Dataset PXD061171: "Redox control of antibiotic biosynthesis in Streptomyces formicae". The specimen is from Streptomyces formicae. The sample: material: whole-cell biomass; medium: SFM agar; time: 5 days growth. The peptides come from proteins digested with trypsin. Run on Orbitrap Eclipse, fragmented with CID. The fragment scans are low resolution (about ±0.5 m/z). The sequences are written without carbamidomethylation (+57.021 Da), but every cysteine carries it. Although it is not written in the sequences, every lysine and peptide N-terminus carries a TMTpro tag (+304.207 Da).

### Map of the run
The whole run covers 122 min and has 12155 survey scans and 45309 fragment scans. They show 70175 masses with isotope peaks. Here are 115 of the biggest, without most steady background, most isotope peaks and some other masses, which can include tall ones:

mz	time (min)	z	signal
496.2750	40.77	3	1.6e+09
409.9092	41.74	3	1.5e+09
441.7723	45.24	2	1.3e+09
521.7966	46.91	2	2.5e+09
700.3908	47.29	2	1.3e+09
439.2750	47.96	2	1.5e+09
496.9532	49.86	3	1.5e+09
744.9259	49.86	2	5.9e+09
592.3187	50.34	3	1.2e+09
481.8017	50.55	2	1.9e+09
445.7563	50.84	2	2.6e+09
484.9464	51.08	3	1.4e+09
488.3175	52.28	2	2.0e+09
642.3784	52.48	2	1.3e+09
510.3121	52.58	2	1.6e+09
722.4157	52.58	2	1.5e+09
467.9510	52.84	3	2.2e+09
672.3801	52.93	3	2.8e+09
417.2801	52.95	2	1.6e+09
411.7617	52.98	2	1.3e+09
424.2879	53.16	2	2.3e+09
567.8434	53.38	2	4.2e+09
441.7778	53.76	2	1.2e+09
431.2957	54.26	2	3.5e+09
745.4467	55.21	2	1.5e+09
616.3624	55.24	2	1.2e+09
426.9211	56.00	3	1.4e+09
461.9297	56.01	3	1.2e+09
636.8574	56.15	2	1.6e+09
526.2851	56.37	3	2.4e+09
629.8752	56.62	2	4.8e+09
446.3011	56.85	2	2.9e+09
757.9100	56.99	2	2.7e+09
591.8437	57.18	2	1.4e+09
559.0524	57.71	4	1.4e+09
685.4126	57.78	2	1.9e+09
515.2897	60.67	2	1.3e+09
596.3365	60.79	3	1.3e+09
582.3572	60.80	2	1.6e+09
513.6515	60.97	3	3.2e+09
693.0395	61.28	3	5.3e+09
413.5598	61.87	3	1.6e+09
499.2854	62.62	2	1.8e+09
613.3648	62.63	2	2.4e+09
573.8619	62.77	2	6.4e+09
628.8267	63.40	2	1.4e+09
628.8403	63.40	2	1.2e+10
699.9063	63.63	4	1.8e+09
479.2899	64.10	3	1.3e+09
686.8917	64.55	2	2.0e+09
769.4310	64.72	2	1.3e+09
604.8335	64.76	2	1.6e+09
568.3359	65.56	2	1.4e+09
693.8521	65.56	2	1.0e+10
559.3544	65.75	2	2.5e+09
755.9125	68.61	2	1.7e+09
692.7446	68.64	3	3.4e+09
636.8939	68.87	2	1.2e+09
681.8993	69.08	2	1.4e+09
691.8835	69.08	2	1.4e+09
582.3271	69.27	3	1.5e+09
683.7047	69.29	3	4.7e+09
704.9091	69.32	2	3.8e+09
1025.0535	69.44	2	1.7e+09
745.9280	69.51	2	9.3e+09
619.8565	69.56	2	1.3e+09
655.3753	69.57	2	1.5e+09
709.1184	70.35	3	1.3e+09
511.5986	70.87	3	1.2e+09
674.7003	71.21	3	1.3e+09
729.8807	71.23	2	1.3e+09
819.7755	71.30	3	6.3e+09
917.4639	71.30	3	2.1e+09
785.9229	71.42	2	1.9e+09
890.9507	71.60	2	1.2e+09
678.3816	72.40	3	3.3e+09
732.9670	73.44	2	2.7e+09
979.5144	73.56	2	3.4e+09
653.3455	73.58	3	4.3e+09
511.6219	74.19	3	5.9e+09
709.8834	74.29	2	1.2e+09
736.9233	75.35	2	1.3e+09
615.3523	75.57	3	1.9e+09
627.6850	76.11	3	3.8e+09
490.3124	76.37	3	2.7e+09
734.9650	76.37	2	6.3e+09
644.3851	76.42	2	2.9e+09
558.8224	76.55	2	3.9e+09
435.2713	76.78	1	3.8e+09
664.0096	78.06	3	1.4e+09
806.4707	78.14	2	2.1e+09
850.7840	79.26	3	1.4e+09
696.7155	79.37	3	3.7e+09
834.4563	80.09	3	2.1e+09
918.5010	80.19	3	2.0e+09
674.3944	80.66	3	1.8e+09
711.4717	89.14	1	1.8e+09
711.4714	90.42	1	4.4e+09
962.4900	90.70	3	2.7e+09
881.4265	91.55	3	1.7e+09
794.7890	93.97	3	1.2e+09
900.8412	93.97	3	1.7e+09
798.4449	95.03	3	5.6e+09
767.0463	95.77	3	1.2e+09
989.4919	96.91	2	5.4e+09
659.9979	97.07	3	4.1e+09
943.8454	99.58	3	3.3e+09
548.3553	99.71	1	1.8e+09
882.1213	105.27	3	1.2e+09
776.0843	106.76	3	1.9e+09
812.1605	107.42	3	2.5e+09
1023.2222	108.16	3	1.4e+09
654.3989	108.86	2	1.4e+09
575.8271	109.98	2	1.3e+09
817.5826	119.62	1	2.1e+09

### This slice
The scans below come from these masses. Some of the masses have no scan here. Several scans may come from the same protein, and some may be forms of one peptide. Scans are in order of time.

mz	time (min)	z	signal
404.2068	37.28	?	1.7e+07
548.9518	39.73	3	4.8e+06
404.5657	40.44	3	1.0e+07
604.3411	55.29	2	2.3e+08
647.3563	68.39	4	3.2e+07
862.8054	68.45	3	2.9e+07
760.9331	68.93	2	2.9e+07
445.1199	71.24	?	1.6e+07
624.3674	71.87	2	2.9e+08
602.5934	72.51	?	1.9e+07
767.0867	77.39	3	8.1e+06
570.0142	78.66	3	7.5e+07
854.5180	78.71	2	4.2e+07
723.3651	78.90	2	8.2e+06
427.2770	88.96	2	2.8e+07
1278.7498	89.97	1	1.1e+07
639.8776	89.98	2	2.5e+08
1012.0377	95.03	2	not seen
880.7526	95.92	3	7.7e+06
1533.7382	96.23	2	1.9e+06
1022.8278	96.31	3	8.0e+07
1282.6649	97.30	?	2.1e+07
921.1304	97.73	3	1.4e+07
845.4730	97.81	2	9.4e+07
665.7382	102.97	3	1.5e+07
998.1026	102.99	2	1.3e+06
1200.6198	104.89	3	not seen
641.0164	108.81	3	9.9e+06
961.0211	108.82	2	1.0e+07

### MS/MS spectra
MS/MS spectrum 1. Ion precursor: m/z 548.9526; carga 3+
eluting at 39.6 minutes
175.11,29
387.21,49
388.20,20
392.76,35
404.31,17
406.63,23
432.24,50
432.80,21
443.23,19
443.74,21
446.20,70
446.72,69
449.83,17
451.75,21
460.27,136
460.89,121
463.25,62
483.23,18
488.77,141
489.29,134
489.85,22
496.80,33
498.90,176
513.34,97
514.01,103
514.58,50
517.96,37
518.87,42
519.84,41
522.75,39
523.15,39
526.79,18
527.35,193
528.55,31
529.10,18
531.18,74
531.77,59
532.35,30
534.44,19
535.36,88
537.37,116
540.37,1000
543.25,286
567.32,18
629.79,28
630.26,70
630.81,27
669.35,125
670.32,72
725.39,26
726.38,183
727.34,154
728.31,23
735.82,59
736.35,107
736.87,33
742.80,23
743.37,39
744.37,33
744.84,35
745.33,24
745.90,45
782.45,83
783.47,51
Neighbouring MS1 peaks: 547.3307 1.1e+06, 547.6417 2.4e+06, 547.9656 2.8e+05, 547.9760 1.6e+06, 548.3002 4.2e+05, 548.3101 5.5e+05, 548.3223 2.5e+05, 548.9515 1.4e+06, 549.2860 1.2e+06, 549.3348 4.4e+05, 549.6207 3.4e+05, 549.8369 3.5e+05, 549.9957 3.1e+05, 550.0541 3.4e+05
Candidates:
1. VYGTGHGPGQPDR [99%]
Protein: Multi-component regulatory system-8 (KY5_5429, A0A291QFZ3)
What each peak is:
175.11 → y1
387.21 → y3
669.35 → y6
726.38 → y7
432.24 → y8++
460.89 → y9++
404.31 → b1
567.32 → b2
725.39 → b4
782.45 → b5
460.27 → b6++
488.77 → b7++
537.37 → b8++
736.35 → b12++
543.25 → p-H2O+++
670.32 → y6 iso1
783.47 → b5 iso1

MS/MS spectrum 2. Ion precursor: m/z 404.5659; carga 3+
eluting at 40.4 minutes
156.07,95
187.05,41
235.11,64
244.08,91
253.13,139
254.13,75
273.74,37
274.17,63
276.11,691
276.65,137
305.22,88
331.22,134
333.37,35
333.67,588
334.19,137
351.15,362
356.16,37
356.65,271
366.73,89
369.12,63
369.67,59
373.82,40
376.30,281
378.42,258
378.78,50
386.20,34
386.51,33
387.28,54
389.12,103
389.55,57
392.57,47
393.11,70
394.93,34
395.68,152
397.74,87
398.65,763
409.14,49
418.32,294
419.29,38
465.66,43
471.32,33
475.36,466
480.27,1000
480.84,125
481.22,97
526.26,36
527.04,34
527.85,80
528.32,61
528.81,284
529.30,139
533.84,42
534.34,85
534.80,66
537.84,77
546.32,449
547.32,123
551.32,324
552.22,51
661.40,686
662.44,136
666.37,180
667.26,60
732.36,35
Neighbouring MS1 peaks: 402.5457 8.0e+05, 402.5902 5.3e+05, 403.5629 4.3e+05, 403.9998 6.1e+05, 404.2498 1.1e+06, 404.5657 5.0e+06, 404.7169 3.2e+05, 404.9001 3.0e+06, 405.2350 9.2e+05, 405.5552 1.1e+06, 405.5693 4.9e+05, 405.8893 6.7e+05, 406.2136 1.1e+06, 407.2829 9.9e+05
Candidates:
1. LGADAARPH [99%]
Protein: Energy-dependent translational throttle protein EttA (ettA, A0A291Q8M3)
What each peak is:
156.07 → y1
253.13 → y2
551.32 → y5
276.11 → y5++
666.37 → y6
333.67 → y6++
397.74 → y8++
418.32 → b1
475.36 → b2
546.32 → b3
661.40 → b4
331.22 → b4++
732.36 → b5
366.73 → b5++
528.81 → b8++
235.11 → y2-H2O
534.34 → y5-NH3
528.32 → b3-H2O
480.27 → y4 or b7++
398.65 → p-H2O+++
419.29 → b1 iso1
547.32 → b3 iso1
552.22 → y5 iso1
662.44 → b4 iso1
667.26 → y6 iso1

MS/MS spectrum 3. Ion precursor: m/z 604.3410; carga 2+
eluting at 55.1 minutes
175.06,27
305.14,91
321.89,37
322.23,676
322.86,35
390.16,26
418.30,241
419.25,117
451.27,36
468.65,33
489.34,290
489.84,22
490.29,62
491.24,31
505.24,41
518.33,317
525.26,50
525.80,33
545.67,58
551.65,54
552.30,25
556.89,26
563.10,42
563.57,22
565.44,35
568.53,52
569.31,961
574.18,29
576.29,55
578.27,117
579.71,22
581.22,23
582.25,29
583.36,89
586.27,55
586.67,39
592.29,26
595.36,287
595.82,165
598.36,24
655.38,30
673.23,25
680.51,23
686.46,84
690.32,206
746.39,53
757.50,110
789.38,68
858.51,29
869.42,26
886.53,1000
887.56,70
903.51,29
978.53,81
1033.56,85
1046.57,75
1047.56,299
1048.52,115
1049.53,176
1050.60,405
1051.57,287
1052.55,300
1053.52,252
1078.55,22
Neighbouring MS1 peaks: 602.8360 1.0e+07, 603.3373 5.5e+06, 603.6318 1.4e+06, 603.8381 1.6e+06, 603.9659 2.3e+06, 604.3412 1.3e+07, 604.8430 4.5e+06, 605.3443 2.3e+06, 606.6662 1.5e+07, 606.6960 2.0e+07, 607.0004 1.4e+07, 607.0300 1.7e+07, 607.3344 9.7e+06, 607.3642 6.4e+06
Candidates:
1. NVPAAEFR [99%]
Protein: Putative methyltransferase (KY5_5166c, A0A291QFD0)
What each peak is:
175.06 → y1
322.23 → y2
451.27 → y3
690.32 → y6
789.38 → y7
419.25 → b1
518.33 → b2
686.46 → b4
757.50 → b5
886.53 → b6
1033.56 → b7
305.14 → y2-NH3
505.24 → y4-NH3
576.29 → y5-NH3
598.36 → b3-NH3
869.42 → b6-NH3
858.51 → a6
595.36 → p-H2O++
887.56 → b6 iso1

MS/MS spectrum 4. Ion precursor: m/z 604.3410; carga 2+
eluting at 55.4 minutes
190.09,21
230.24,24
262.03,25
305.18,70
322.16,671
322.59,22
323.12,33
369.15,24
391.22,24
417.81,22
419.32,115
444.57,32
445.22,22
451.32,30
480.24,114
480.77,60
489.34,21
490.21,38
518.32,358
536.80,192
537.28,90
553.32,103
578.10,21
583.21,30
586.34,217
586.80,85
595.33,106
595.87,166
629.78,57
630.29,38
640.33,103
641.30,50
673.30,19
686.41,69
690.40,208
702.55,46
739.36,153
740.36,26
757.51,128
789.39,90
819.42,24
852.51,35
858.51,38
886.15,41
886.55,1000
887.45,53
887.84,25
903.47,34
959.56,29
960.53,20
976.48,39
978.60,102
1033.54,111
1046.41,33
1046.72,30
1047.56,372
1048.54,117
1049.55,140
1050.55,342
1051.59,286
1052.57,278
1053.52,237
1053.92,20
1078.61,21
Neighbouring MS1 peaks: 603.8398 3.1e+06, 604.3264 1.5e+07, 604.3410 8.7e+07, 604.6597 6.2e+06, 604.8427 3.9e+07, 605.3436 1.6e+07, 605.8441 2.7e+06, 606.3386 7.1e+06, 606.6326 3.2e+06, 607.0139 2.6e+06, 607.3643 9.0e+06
Same precursor as scan 3 and at about the same time. The peaks in common include scan 3's b4, b5, b6, b7, y2, y3, y6 and y7.
Candidates:
1. NVPAAEFR [99%]
Protein: Putative methyltransferase (KY5_5166c, A0A291QFD0)
What each peak is:
322.16 → y2
451.32 → y3
690.40 → y6
789.39 → y7
419.32 → b1
518.32 → b2
686.41 → b4
757.51 → b5
886.55 → b6
1033.54 → b7
305.18 → y2-NH3
673.30 → y6-NH3
739.36 → b5-H2O
391.22 → a1
858.51 → a6
595.33 → p-H2O++
887.45 → b6 iso1

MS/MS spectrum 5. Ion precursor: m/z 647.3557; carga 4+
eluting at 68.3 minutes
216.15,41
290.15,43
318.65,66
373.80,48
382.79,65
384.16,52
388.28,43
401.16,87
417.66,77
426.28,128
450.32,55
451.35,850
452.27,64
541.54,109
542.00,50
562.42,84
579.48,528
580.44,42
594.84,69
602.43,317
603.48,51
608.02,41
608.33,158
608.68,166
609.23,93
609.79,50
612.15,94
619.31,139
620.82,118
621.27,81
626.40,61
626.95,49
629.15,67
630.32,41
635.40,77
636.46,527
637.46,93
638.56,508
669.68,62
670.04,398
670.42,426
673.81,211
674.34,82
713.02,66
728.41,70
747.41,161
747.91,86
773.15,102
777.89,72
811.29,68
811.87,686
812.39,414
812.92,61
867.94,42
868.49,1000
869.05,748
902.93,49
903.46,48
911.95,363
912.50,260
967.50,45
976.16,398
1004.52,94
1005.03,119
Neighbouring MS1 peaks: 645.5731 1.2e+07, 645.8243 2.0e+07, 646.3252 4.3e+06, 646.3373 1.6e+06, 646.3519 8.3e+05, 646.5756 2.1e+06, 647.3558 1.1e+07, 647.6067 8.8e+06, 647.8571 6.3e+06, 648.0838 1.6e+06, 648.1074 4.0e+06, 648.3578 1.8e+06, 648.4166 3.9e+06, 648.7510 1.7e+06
Candidates:
1. TLEEGQRVEFEISQGQK [99%]
Protein: Cold shock protein CspA (KY5_3670c, A0A291QAV4)
What each peak is:
451.35 → y1
579.48 → y2
636.46 → y3
382.79 → y4++
426.28 → y5++
620.82 → y8++
673.81 → b9++
811.87 → b11++
868.49 → b12++
911.95 → b13++
976.16 → b14++
1004.52 → b15++
562.42 → y2-NH3
619.31 → y3-NH3
747.41 → b10++ or y4-NH3
452.27 → y1 iso1
580.44 → y2 iso1
637.46 → y3 iso1

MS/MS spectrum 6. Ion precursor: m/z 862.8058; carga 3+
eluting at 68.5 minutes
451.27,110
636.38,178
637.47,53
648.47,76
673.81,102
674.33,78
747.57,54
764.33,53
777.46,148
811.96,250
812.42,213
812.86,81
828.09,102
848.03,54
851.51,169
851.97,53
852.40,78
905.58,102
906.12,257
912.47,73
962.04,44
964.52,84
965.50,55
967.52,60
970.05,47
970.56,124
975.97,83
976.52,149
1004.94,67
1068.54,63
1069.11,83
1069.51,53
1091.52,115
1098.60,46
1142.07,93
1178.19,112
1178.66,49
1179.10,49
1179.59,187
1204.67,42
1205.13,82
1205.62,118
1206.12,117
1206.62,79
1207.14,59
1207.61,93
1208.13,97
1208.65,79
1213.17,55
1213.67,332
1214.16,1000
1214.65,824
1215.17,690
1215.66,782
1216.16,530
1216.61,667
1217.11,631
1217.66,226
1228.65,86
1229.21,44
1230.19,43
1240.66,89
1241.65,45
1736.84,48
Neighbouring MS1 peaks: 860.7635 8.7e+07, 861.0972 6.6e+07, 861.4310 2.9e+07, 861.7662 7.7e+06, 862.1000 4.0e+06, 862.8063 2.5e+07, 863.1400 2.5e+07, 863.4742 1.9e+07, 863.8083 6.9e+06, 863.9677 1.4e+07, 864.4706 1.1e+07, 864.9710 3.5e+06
The same neutral mass as scan 5, in a different charge state and at about the same time. Recurring here: scan 5's b9++, b11++, b14++, y1 and y3.
Candidates:
1. TLEEGQRVEFEISQGQK [99%]
Protein: Cold shock protein CspA (KY5_3670c, A0A291QAV4)
What each peak is:
451.27 → y1
636.38 → y3
764.33 → y4
851.51 → y5
964.52 → y6
1240.66 → y8
905.58 → y13++
970.05 → y14++
1091.52 → y16++
648.47 → b3
777.46 → b4
673.81 → b9++
747.57 → b10++
811.96 → b11++
912.47 → b13++
975.97 → b14++
1068.54 → b16++
637.47 → y3 iso1
965.50 → y6 iso1
1241.65 → y8 iso1

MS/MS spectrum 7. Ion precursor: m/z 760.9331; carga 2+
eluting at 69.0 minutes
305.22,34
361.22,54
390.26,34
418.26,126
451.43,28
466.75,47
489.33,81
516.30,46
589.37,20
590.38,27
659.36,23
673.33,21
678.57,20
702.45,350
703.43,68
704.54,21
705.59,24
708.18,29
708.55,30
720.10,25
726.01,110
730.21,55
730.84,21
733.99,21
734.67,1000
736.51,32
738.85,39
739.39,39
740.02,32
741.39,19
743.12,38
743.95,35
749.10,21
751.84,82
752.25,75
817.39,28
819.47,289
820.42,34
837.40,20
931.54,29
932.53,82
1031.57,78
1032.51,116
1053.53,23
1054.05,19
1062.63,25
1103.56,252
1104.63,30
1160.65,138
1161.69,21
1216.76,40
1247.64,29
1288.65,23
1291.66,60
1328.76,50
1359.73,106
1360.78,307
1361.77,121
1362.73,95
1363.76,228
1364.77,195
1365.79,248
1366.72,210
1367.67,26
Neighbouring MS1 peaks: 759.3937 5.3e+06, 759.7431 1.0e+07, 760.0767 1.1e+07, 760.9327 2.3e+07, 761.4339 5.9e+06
Candidates:
1. LATNDIVESVR [99%]
Protein: 4-hydroxyphenylpyruvate dioxygenase (KY5_3070c, A0A291Q949)
What each peak is:
361.22 → y3
589.37 → y5
702.45 → y6
817.39 → y7
931.54 → y8
1032.51 → y9
1103.56 → y10
418.26 → b1
489.33 → b2
590.38 → b3
819.47 → b5
932.53 → b6
1031.57 → b7
1160.65 → b8
1247.64 → b9
1328.76 → b10-H2O
390.26 → a1
751.84 → p-H2O++
703.43 → y6 iso1
820.42 → b5 iso1
1104.63 → y10 iso1
1161.69 → b8 iso1

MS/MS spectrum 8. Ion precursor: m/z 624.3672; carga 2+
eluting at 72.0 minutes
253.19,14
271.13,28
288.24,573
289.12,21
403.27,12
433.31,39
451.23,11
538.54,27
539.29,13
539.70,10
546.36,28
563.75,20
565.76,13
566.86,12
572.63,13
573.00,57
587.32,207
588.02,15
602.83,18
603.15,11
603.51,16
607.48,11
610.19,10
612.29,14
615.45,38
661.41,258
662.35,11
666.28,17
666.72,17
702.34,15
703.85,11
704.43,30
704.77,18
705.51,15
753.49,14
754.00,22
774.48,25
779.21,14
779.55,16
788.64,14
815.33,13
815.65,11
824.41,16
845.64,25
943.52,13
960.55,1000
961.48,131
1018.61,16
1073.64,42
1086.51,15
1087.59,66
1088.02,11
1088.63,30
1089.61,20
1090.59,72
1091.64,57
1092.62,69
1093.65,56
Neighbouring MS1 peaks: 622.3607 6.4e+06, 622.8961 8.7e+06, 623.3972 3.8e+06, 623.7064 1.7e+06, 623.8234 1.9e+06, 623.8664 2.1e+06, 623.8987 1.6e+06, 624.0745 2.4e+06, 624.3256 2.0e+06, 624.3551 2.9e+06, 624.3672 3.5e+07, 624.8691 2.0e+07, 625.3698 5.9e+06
Candidates:
1. QLDIADLR [99%]
Protein: Putative methyltransferase (KY5_5166c, A0A291QFD0)
What each peak is:
288.24 → y2
587.32 → y5
433.31 → b1
546.36 → b2
661.41 → b3
774.48 → b4
845.64 → b5
960.55 → b6
1073.64 → b7
271.13 → y2-NH3
615.45 → p-H2O++
662.35 → b3 iso1
961.48 → b6 iso1

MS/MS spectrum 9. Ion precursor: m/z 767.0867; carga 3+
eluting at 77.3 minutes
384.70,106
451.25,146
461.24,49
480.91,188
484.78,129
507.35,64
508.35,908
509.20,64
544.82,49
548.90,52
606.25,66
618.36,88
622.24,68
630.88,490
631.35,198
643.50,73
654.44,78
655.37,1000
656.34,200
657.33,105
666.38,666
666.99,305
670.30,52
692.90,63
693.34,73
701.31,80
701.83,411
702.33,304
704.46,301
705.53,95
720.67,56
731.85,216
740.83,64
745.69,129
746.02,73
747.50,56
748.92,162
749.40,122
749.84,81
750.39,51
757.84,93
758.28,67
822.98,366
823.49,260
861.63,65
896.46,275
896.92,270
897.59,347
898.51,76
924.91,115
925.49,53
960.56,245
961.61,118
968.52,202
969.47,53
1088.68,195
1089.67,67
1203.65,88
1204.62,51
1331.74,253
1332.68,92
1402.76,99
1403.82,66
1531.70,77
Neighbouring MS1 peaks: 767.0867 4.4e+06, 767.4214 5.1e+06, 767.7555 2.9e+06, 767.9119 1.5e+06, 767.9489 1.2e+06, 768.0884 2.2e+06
Candidates:
1. TVLENVQDGAAEIM(ox)GK [99%]
Protein: Energy-dependent translational throttle protein EttA (ettA, A0A291Q8M3)
What each peak is:
451.25 → y1
508.35 → y2
655.37 → y3
384.70 → y4++
897.59 → y5
968.52 → y6
484.78 → y6++
548.90 → y8++
606.25 → y9++
670.30 → y10++
618.36 → b3
747.50 → b4
861.63 → b5
960.56 → b6
480.91 → b6++
1088.68 → b7
544.82 → b7++
1203.65 → b8
630.88 → b9++
1331.74 → b10
666.38 → b10++
1402.76 → b11
701.83 → b11++
1531.70 → b12
822.98 → b13++
896.46 → b14++
924.91 → b15++
692.90 → b11-H2O++
509.20 → y2 iso1
656.34 → y3 iso1
898.51 → y5 iso1
961.61 → b6 iso1
969.47 → y6 iso1
1089.67 → b7 iso1
1204.62 → b8 iso1
1332.68 → b10 iso1
1403.82 → b11 iso1

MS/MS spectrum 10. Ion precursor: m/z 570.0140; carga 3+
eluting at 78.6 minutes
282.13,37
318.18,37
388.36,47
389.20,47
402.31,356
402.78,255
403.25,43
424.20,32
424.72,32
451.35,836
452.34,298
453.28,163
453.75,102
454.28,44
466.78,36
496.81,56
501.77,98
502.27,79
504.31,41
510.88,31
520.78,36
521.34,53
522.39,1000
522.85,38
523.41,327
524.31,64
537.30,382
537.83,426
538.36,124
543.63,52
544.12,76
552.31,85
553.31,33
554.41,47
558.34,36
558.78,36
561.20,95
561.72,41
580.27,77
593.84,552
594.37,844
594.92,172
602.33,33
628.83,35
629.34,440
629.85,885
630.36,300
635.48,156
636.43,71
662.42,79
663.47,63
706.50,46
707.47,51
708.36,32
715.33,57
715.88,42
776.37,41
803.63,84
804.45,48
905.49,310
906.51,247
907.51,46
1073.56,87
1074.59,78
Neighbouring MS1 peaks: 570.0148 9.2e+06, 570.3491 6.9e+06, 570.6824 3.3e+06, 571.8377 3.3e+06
Candidates:
1. FPINEPAIAK [99%]
Protein: 4-hydroxyphenylpyruvate dioxygenase (KY5_3070c, A0A291Q949)
What each peak is:
451.35 → y1
522.39 → y2
635.48 → y3
706.50 → y4
803.63 → y5
402.31 → y5++
466.78 → y6++
662.42 → b3
905.49 → b5
453.75 → b5++
501.77 → b6++
1073.56 → b7
537.30 → b7++
593.84 → b8++
629.85 → b9++
521.34 → a2
636.43 → y3 iso1
804.45 → y5 iso1

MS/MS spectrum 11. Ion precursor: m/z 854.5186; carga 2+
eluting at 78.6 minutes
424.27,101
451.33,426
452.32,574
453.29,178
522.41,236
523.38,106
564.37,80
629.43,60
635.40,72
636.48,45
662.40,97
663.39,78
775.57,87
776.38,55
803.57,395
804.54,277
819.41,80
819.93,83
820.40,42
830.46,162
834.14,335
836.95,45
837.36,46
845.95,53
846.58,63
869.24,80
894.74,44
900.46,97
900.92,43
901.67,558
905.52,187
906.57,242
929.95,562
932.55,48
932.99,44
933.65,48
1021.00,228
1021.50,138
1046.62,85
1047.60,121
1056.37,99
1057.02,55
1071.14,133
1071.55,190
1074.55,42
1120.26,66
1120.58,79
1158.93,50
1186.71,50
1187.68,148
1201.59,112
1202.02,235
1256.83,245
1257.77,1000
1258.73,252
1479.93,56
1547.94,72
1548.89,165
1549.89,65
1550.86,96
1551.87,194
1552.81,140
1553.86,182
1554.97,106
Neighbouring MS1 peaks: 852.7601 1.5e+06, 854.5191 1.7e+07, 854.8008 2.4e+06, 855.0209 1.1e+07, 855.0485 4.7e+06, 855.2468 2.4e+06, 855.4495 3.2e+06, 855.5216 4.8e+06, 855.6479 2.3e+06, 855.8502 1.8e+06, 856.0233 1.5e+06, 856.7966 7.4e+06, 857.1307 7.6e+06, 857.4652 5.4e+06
Same neutral mass as scan 10, at another charge and at about the same time. Shared peaks include that scan's b3, b5, y1, y2, y3 and y5.
Candidates:
1. FPINEPAIAK [99%]
Protein: 4-hydroxyphenylpyruvate dioxygenase (KY5_3070c, A0A291Q949)
What each peak is:
451.33 → y1
522.41 → y2
635.40 → y3
803.57 → y5
932.55 → y6
1046.62 → y7
1256.83 → y9
452.32 → b1
662.40 → b3
905.52 → b5
1186.71 → b8
1257.77 → b9
424.27 → a1
453.29 → b1 iso1
523.38 → y2 iso1
1258.73 → b9 iso1

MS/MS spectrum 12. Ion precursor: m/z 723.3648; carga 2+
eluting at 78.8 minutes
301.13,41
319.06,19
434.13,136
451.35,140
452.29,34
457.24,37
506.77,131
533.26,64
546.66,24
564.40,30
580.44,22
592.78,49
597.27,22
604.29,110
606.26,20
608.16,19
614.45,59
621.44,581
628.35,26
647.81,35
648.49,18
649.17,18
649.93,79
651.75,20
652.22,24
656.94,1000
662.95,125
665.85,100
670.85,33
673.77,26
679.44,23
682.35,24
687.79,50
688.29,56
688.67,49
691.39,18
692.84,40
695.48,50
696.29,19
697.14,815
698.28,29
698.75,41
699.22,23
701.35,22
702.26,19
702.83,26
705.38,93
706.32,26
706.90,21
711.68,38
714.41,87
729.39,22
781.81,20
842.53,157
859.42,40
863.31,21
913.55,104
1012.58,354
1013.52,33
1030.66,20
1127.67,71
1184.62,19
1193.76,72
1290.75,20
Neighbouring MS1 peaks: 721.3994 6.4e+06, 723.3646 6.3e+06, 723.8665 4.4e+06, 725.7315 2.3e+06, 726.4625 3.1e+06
Candidates:
1. GYGFIAVDGGAD [99%]
Protein: Cold shock protein CspA (KY5_3670c, A0A291QAV4)
What each peak is:
319.06 → y4
434.13 → y5
533.26 → y6
604.29 → y7
729.39 → b4
842.53 → b5
913.55 → b6
1012.58 → b7
1127.67 → b8
1184.62 → b9
301.13 → y4-H2O
564.40 → b3-H2O
701.35 → a4
714.41 → p-H2O++
1013.52 → b7 iso1

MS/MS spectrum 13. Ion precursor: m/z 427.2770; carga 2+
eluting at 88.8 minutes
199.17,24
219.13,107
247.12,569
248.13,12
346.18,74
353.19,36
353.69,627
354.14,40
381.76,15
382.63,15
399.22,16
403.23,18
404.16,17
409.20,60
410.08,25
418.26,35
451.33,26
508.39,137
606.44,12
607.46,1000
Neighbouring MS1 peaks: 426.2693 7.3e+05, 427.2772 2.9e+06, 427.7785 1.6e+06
Candidates: no reliable match

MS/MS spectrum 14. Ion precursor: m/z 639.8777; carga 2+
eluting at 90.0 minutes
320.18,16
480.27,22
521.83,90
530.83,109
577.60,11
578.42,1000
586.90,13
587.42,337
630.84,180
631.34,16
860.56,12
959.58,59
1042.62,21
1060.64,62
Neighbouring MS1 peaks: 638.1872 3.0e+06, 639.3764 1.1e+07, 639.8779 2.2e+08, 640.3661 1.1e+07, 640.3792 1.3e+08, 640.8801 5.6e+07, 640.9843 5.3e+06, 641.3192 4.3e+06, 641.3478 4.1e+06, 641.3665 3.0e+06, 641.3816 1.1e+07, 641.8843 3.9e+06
Candidates:
1. VILDDVTLS [90%]
Protein: Energy-dependent translational throttle protein EttA (ettA, A0A291Q8M3)
What each peak is:
320.18 → y3
860.56 → b5
959.58 → b6
1060.64 → b7
631.34 → y6-H2O
1042.62 → b7-H2O
630.84 → p-H2O++

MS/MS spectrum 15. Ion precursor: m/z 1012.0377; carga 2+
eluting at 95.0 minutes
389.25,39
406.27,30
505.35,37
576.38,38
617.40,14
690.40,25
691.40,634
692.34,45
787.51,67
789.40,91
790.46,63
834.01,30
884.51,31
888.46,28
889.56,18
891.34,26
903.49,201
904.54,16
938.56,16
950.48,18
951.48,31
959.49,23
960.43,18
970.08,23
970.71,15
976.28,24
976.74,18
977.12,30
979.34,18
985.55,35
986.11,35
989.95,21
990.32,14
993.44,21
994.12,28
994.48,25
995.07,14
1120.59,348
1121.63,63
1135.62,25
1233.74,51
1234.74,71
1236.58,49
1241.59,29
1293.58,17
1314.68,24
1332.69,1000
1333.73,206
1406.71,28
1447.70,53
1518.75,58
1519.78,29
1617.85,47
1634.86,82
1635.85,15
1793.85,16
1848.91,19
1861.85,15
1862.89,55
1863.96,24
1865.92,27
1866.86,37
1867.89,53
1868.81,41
Candidates:
1. TVADPDGFEGILDLTR [99%]
Protein: Glycerol operon regulatory protein (KY5_1461, A0A291Q447)
What each peak is:
389.25 → y3
617.40 → y5
787.51 → y7
1120.59 → y10
1332.69 → y12
1447.70 → y13
1518.75 → y14
1617.85 → y15
406.27 → b1
505.35 → b2
576.38 → b3
691.40 → b4
903.49 → b6
1236.58 → b9
1293.58 → b10
1406.71 → b11
1519.78 → b12
1634.86 → b13
1848.91 → b15
1314.68 → y12-H2O
692.34 → b4 iso1
904.54 → b6 iso1
1121.63 → y10 iso1
1333.73 → y12 iso1
1635.85 → b13 iso1

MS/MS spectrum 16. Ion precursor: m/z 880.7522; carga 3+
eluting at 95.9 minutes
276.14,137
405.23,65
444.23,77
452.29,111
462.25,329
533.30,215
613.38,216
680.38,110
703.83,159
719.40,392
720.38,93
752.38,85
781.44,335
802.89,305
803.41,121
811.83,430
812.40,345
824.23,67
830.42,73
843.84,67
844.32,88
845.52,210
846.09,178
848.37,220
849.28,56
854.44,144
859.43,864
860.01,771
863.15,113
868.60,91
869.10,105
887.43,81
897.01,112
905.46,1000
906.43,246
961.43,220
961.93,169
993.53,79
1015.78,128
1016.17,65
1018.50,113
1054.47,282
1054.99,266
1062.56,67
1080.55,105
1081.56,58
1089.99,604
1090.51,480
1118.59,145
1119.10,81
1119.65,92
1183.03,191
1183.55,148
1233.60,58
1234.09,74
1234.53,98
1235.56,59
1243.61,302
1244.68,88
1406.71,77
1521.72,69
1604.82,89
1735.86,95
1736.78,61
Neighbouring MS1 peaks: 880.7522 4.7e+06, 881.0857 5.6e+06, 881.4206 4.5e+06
Candidates:
1. FLDTPDSYYDTLGEWAGETR [99%]
Protein: 4-hydroxyphenylpyruvate dioxygenase (KY5_3070c, A0A291Q949)
What each peak is:
276.14 → y2
405.23 → y3
462.25 → y4
533.30 → y5
719.40 → y6
848.37 → y7
905.46 → y8
1018.50 → y9
1234.53 → y11
824.23 → y14++
452.29 → b1
680.38 → b3
781.44 → b4
993.53 → b6
1080.55 → b7
1243.61 → b8
1406.71 → b9
703.83 → b9++
1521.72 → b10
811.83 → b11++
1735.86 → b12
868.60 → b12++
897.01 → b13++
961.43 → b14++
1054.47 → b15++
1089.99 → b16++
1118.59 → b17++
1183.03 → b18++
1233.60 → b19++
444.23 → y4-H2O
830.42 → y7-H2O
887.43 → y8-H2O
1062.56 → b7-H2O
752.38 → b10-H2O++
1604.82 → b11-H2O
802.89 → b11-H2O++
859.43 → b12-H2O++
720.38 → y6 iso1
849.28 → y7 iso1
906.43 → y8 iso1
1081.56 → b7 iso1
1235.56 → y11 iso1
1244.68 → b8 iso1
1736.78 → b12 iso1

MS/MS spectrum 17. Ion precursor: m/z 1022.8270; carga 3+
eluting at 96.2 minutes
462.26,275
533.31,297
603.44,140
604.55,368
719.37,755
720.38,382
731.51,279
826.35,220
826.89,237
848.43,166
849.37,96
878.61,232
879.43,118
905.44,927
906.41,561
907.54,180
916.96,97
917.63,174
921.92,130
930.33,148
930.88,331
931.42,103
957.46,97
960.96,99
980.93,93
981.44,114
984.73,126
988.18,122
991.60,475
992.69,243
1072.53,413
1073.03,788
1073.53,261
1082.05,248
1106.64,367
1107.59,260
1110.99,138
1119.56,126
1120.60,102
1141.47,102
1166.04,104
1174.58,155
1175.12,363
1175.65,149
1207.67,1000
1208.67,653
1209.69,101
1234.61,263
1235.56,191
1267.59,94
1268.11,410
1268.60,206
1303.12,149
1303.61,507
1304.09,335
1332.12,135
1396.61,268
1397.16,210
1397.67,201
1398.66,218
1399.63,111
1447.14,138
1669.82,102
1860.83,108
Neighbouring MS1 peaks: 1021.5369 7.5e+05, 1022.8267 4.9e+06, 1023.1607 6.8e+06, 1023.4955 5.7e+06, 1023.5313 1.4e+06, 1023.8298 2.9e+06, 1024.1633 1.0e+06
Relative to scan 16, this peptide measures about 426.22 Da heavier. The peaks in common include that scan's y4, y5, y6, y7, y8 and y11. Shifted by that mass, divided by the ion's charge: that scan's b1 to 878.61 (b6 here), b3 to 1106.64 (b8 here), b4 to 1207.67 (b9 here), b8 to 1669.82 (b13 here), b9++ to 916.96 (b14++ here).
Candidates:
1. AAGVQFLDTPDSYYDTLGEWAGETR [99%]
Protein: 4-hydroxyphenylpyruvate dioxygenase (KY5_3070c, A0A291Q949)
What each peak is:
462.26 → y4
533.31 → y5
719.37 → y6
848.43 → y7
905.44 → y8
1119.56 → y10
1234.61 → y11
930.88 → y16++
980.93 → y17++
603.44 → b4
731.51 → b5
878.61 → b6
991.60 → b7
1106.64 → b8
1207.67 → b9
604.55 → b9++
1669.82 → b13
916.96 → b14++
1174.58 → b19++
1267.59 → b20++
1303.61 → b21++
1332.12 → b22++
1396.61 → b23++
1447.14 → b24++
1072.53 → b17-H2O++
720.38 → y6 iso1
849.37 → y7 iso1
879.43 → b6 iso1
906.41 → y8 iso1
992.69 → b7 iso1
1107.59 → b8 iso1
1120.60 → y10 iso1
1208.67 → b9 iso1
1235.56 → y11 iso1

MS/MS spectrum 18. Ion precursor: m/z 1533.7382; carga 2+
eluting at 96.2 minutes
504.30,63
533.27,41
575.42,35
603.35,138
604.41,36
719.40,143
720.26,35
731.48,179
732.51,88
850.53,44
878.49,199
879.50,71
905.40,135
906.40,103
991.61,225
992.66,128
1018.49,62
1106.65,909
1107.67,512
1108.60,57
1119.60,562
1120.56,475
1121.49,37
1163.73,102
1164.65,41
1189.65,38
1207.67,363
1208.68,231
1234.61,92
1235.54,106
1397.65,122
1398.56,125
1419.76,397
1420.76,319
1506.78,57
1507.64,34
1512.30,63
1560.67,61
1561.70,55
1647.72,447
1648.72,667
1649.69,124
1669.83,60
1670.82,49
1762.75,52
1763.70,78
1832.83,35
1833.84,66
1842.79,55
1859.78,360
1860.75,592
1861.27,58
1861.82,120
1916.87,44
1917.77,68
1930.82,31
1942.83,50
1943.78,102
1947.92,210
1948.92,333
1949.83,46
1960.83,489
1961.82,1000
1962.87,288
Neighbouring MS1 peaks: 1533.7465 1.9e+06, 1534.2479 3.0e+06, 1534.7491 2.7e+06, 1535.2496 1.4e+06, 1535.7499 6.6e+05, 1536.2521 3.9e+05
The same neutral mass as scan 17, at another charge and at about the same time. Recurring here: that scan's b8, b9, b13, y5, y6, y8, y10 and y11.
Candidates:
1. AAGVQFLDTPDSYYDTLGEWAGETR [99%]
Protein: 4-hydroxyphenylpyruvate dioxygenase (KY5_3070c, A0A291Q949)
What each peak is:
533.27 → y5
719.40 → y6
905.40 → y8
1018.49 → y9
1119.60 → y10
1234.61 → y11
1397.65 → y12
1560.67 → y13
1647.72 → y14
1762.75 → y15
1859.78 → y16
1960.83 → y17
504.30 → b3
603.35 → b4
731.48 → b5
878.49 → b6
991.61 → b7
1106.65 → b8
1207.67 → b9
1419.76 → b11
1506.78 → b12
1669.83 → b13
1832.83 → b14
1947.92 → b15
1842.79 → y16-NH3
1942.83 → y17-H2O
1943.78 → y17-NH3
1189.65 → b9-H2O
1930.82 → b15-NH3
575.42 → a4
850.53 → a6
604.41 → b4 iso1
720.26 → y6 iso1
732.51 → b5 iso1
879.50 → b6 iso1
992.66 → b7 iso1
1107.67 → b8 iso1
1120.56 → y10 iso1
1208.68 → b9 iso1
1398.56 → y12 iso1
1420.76 → b11 iso1
1507.64 → b12 iso1
1561.70 → y13 iso1
1670.82 → b13 iso1

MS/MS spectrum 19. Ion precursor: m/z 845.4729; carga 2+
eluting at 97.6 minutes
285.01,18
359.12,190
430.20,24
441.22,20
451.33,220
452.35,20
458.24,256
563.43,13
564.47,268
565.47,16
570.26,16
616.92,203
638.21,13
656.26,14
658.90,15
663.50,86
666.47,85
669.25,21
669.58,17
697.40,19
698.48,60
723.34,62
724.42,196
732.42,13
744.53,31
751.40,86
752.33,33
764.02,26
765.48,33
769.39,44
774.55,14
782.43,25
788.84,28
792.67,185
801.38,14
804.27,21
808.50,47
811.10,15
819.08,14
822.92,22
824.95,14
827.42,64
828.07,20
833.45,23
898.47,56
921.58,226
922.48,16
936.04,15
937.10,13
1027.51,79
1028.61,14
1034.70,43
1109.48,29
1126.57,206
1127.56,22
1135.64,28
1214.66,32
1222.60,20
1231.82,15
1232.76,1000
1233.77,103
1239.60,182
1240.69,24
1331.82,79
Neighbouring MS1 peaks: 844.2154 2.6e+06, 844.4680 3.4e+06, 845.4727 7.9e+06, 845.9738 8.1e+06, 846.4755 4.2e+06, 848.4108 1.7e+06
Candidates: none found

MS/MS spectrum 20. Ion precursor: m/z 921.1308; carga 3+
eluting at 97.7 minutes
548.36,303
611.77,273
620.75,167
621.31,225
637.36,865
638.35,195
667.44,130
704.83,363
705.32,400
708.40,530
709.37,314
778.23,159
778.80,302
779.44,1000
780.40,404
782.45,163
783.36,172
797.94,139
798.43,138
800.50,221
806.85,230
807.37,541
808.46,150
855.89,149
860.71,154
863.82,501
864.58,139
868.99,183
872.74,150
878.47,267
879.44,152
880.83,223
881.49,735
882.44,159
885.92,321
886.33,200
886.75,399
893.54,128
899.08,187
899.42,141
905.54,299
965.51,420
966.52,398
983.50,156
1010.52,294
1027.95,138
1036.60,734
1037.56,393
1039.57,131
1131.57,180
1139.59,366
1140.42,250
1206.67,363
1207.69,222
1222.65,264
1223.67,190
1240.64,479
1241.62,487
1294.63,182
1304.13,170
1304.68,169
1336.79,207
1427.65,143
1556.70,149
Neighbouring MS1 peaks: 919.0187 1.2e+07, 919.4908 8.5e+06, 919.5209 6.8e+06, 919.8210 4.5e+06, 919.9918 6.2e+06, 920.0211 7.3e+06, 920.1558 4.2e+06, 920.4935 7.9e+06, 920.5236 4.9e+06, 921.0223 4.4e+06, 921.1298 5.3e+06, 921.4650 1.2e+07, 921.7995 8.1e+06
Candidates:
1. GYAADVEETWEGIASVAAPIHDR [99%]
Protein: Glycerol operon regulatory protein (KY5_1461, A0A291Q447)
What each peak is:
637.36 → y5
708.40 → y6
779.44 → y7
878.47 → y8
965.51 → y9
1036.60 → y10
1206.67 → y12
667.44 → b4
782.45 → b5
881.49 → b6
1010.52 → b7
1139.59 → b8
1240.64 → b9
778.80 → b11++
807.37 → b12++
863.82 → b13++
899.08 → b14++
1294.63 → b22++
1222.65 → b9-H2O
797.94 → b12-H2O++
638.35 → y5 iso1
709.37 → y6 iso1
780.40 → y7 iso1
879.44 → y8 iso1
882.44 → b6 iso1
1037.56 → y10 iso1
1140.42 → b8 iso1
1207.69 → y12 iso1
1223.67 → b9-H2O iso1

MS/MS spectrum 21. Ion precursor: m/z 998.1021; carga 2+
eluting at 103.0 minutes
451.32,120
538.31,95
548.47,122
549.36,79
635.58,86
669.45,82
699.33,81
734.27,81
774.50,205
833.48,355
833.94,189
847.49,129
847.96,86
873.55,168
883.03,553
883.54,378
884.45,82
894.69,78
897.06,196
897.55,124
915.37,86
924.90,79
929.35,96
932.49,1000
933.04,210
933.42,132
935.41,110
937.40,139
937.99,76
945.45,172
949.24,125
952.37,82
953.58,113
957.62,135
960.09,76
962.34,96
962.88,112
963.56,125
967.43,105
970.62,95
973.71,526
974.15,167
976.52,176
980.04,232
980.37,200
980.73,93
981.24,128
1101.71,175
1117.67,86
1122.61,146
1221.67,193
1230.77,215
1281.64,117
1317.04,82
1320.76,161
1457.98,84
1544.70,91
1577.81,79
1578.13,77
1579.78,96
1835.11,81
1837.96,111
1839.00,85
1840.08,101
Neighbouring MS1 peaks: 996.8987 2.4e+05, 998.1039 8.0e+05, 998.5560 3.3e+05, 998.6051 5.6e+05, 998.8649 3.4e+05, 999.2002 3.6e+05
Candidates:
1. LGSIVVEVENLSK [90%]
Protein: Energy-dependent translational throttle protein EttA (ettA, A0A291Q8M3)
What each peak is:
451.32 → y1
538.31 → y2
894.69 → y5
1122.61 → y7
1221.67 → y8
1320.76 → y9
1577.81 → y12
774.50 → b5
873.55 → b6
1101.71 → b8
1230.77 → b9
1457.98 → b11
976.52 → y6-NH3

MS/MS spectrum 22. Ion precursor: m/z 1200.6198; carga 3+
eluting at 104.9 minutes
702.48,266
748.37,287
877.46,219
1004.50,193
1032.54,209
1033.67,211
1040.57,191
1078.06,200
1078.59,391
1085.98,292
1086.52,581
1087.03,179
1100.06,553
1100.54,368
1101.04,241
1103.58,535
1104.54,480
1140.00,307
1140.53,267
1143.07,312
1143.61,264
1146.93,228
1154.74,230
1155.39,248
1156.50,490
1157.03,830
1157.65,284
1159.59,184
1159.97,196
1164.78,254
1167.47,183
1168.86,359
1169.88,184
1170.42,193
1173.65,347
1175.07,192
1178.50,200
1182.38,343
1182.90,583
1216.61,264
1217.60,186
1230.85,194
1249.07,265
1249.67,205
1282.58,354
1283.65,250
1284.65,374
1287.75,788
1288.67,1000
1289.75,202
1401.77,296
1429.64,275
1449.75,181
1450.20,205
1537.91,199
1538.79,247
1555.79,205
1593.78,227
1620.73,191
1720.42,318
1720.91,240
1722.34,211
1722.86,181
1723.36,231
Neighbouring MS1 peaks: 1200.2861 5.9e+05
Candidates:
1. SQIDEYLEFYGGAGVQHIALATN(deam)DIVESVR [50%]
2. SQIDEYLEFYGGAGVQ(deam)HIALATNDIVESVR [40%]
Protein: 4-hydroxyphenylpyruvate dioxygenase (KY5_3070c, A0A291Q949)
What each peak is (top candidate):
702.48 → y6
1104.54 → y10
1217.60 → y11
1288.67 → y12
1401.77 → y13
1538.79 → y14
1004.50 → y20++
1086.52 → y21++
1159.97 → y22++
748.37 → b4
877.46 → b5
1040.57 → b6
1282.58 → b8
1429.64 → b9
1100.06 → b17++
1157.03 → b18++
1249.07 → b20++
1284.65 → b21++
1450.20 → b24++
1555.79 → b26++
1283.65 → b8 iso1
1289.75 → y12 iso1

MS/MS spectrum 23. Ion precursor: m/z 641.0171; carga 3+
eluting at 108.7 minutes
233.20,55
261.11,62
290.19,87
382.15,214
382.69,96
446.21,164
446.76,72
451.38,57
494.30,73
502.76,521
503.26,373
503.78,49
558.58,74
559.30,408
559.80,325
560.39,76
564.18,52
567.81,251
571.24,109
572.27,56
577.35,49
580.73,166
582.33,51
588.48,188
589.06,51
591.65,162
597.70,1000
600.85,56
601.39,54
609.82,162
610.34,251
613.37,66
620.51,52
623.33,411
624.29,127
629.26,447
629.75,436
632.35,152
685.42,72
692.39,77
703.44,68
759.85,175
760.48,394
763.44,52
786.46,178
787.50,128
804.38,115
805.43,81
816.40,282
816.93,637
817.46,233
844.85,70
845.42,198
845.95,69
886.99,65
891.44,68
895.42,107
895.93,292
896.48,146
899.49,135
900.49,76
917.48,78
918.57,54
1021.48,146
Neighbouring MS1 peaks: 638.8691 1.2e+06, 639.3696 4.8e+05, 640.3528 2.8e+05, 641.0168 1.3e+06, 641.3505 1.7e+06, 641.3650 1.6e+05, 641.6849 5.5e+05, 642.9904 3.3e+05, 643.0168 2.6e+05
Candidates:
1. SGDAGAQLLTNWIGTL [90%]
Protein: Imidazole glycerol phosphate synthase subunit HisH (hisH, A0A291Q6A9)
What each peak is:
233.20 → y2
290.19 → y3
703.44 → y6
804.38 → y7
917.48 → y8
564.18 → b3
692.39 → b5
763.44 → b6
891.44 → b7
502.76 → b8++
559.30 → b9++
609.82 → b10++
759.85 → b12++
816.93 → b13++
845.42 → b14++
895.93 → b15++
571.24 → y5-H2O
685.42 → y6-H2O
786.46 → y7-H2O
600.85 → b10-H2O++
918.57 → y8 iso1

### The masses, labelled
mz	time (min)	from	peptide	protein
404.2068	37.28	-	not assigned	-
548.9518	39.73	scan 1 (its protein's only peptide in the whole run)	VYGTGHGPGQPDR	Multi-component regulatory system-8 (A0A291QFZ3) (rests on one peptide)
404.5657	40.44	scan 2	LGADAARPH	ettA
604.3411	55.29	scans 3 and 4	NVPAAEFR	Putative methyltransferase (A0A291QFD0)
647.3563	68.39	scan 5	TLEEGQRVEFEISQGQK	Cold shock protein CspA (A0A291QAV4)
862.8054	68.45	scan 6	TLEEGQRVEFEISQGQK	Cold shock protein CspA (A0A291QAV4)
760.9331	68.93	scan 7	LATNDIVESVR	4-hydroxyphenylpyruvate dioxygenase (A0A291Q949)
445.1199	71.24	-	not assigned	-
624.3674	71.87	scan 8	QLDIADLR	Putative methyltransferase (A0A291QFD0)
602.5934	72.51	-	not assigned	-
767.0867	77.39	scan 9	TVLENVQDGAAEIM(ox)GK	ettA
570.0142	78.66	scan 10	FPINEPAIAK	4-hydroxyphenylpyruvate dioxygenase (A0A291Q949)
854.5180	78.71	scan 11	FPINEPAIAK	4-hydroxyphenylpyruvate dioxygenase (A0A291Q949)
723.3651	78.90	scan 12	GYGFIAVDGGAD	Cold shock protein CspA (A0A291QAV4)
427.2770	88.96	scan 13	not assigned	-
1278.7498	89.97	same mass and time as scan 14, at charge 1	VILDDVTLS	ettA
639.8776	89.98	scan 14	VILDDVTLS	ettA
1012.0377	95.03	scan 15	TVADPDGFEGILDLTR	Glycerol operon regulatory protein (A0A291Q447)
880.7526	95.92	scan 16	FLDTPDSYYDTLGEWAGETR	4-hydroxyphenylpyruvate dioxygenase (A0A291Q949)
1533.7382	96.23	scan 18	AAGVQFLDTPDSYYDTLGEWAGETR	4-hydroxyphenylpyruvate dioxygenase (A0A291Q949)
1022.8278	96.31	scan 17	AAGVQFLDTPDSYYDTLGEWAGETR	4-hydroxyphenylpyruvate dioxygenase (A0A291Q949)
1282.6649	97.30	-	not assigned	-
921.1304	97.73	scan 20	GYAADVEETWEGIASVAAPIHDR	Glycerol operon regulatory protein (A0A291Q447)
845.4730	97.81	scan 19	not assigned	-
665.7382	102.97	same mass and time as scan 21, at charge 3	LGSIVVEVENLSK	ettA
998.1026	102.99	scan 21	LGSIVVEVENLSK	ettA
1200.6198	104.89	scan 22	SQIDEYLEFYGGAGVQHIALATN(deam)DIVESVR (uncertain)	4-hydroxyphenylpyruvate dioxygenase (A0A291Q949)
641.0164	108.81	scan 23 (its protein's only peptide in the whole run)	SGDAGAQLLTNWIGTL	hisH (rests on one peptide)
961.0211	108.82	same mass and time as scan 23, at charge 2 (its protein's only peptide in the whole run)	SGDAGAQLLTNWIGTL	hisH (rests on one peptide)

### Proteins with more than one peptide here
- Scans 2, 9, 14 and 21: 4 peptides of Energy-dependent translational throttle protein EttA (ettA, A0A291Q8M3). These scans cover residues 19-27, 84-99, 317-329 and 536-544 of its 554 residues.
- Scans 3, 4 and 8: 2 peptides of Putative methyltransferase (KY5_5166c, A0A291QFD0). These scans cover residues 84-99 of its 213 residues.
- Scans 5, 6 and 12: 2 peptides of Cold shock protein CspA (KY5_3670c, A0A291QAV4). These scans cover residues 14-25 and 40-56 of its 67 residues.
- Scans 7, 10, 11, 16, 17, 18 and 22: 5 peptides of 4-hydroxyphenylpyruvate dioxygenase (KY5_3070c, A0A291Q949). These scans cover residues 245-254, 257-286 and 290-314 of its 384 residues.
- Scans 15 and 20: 2 peptides of Glycerol operon regulatory protein (KY5_1461, A0A291Q447). These scans cover residues 167-182 and 185-207 of its 254 residues.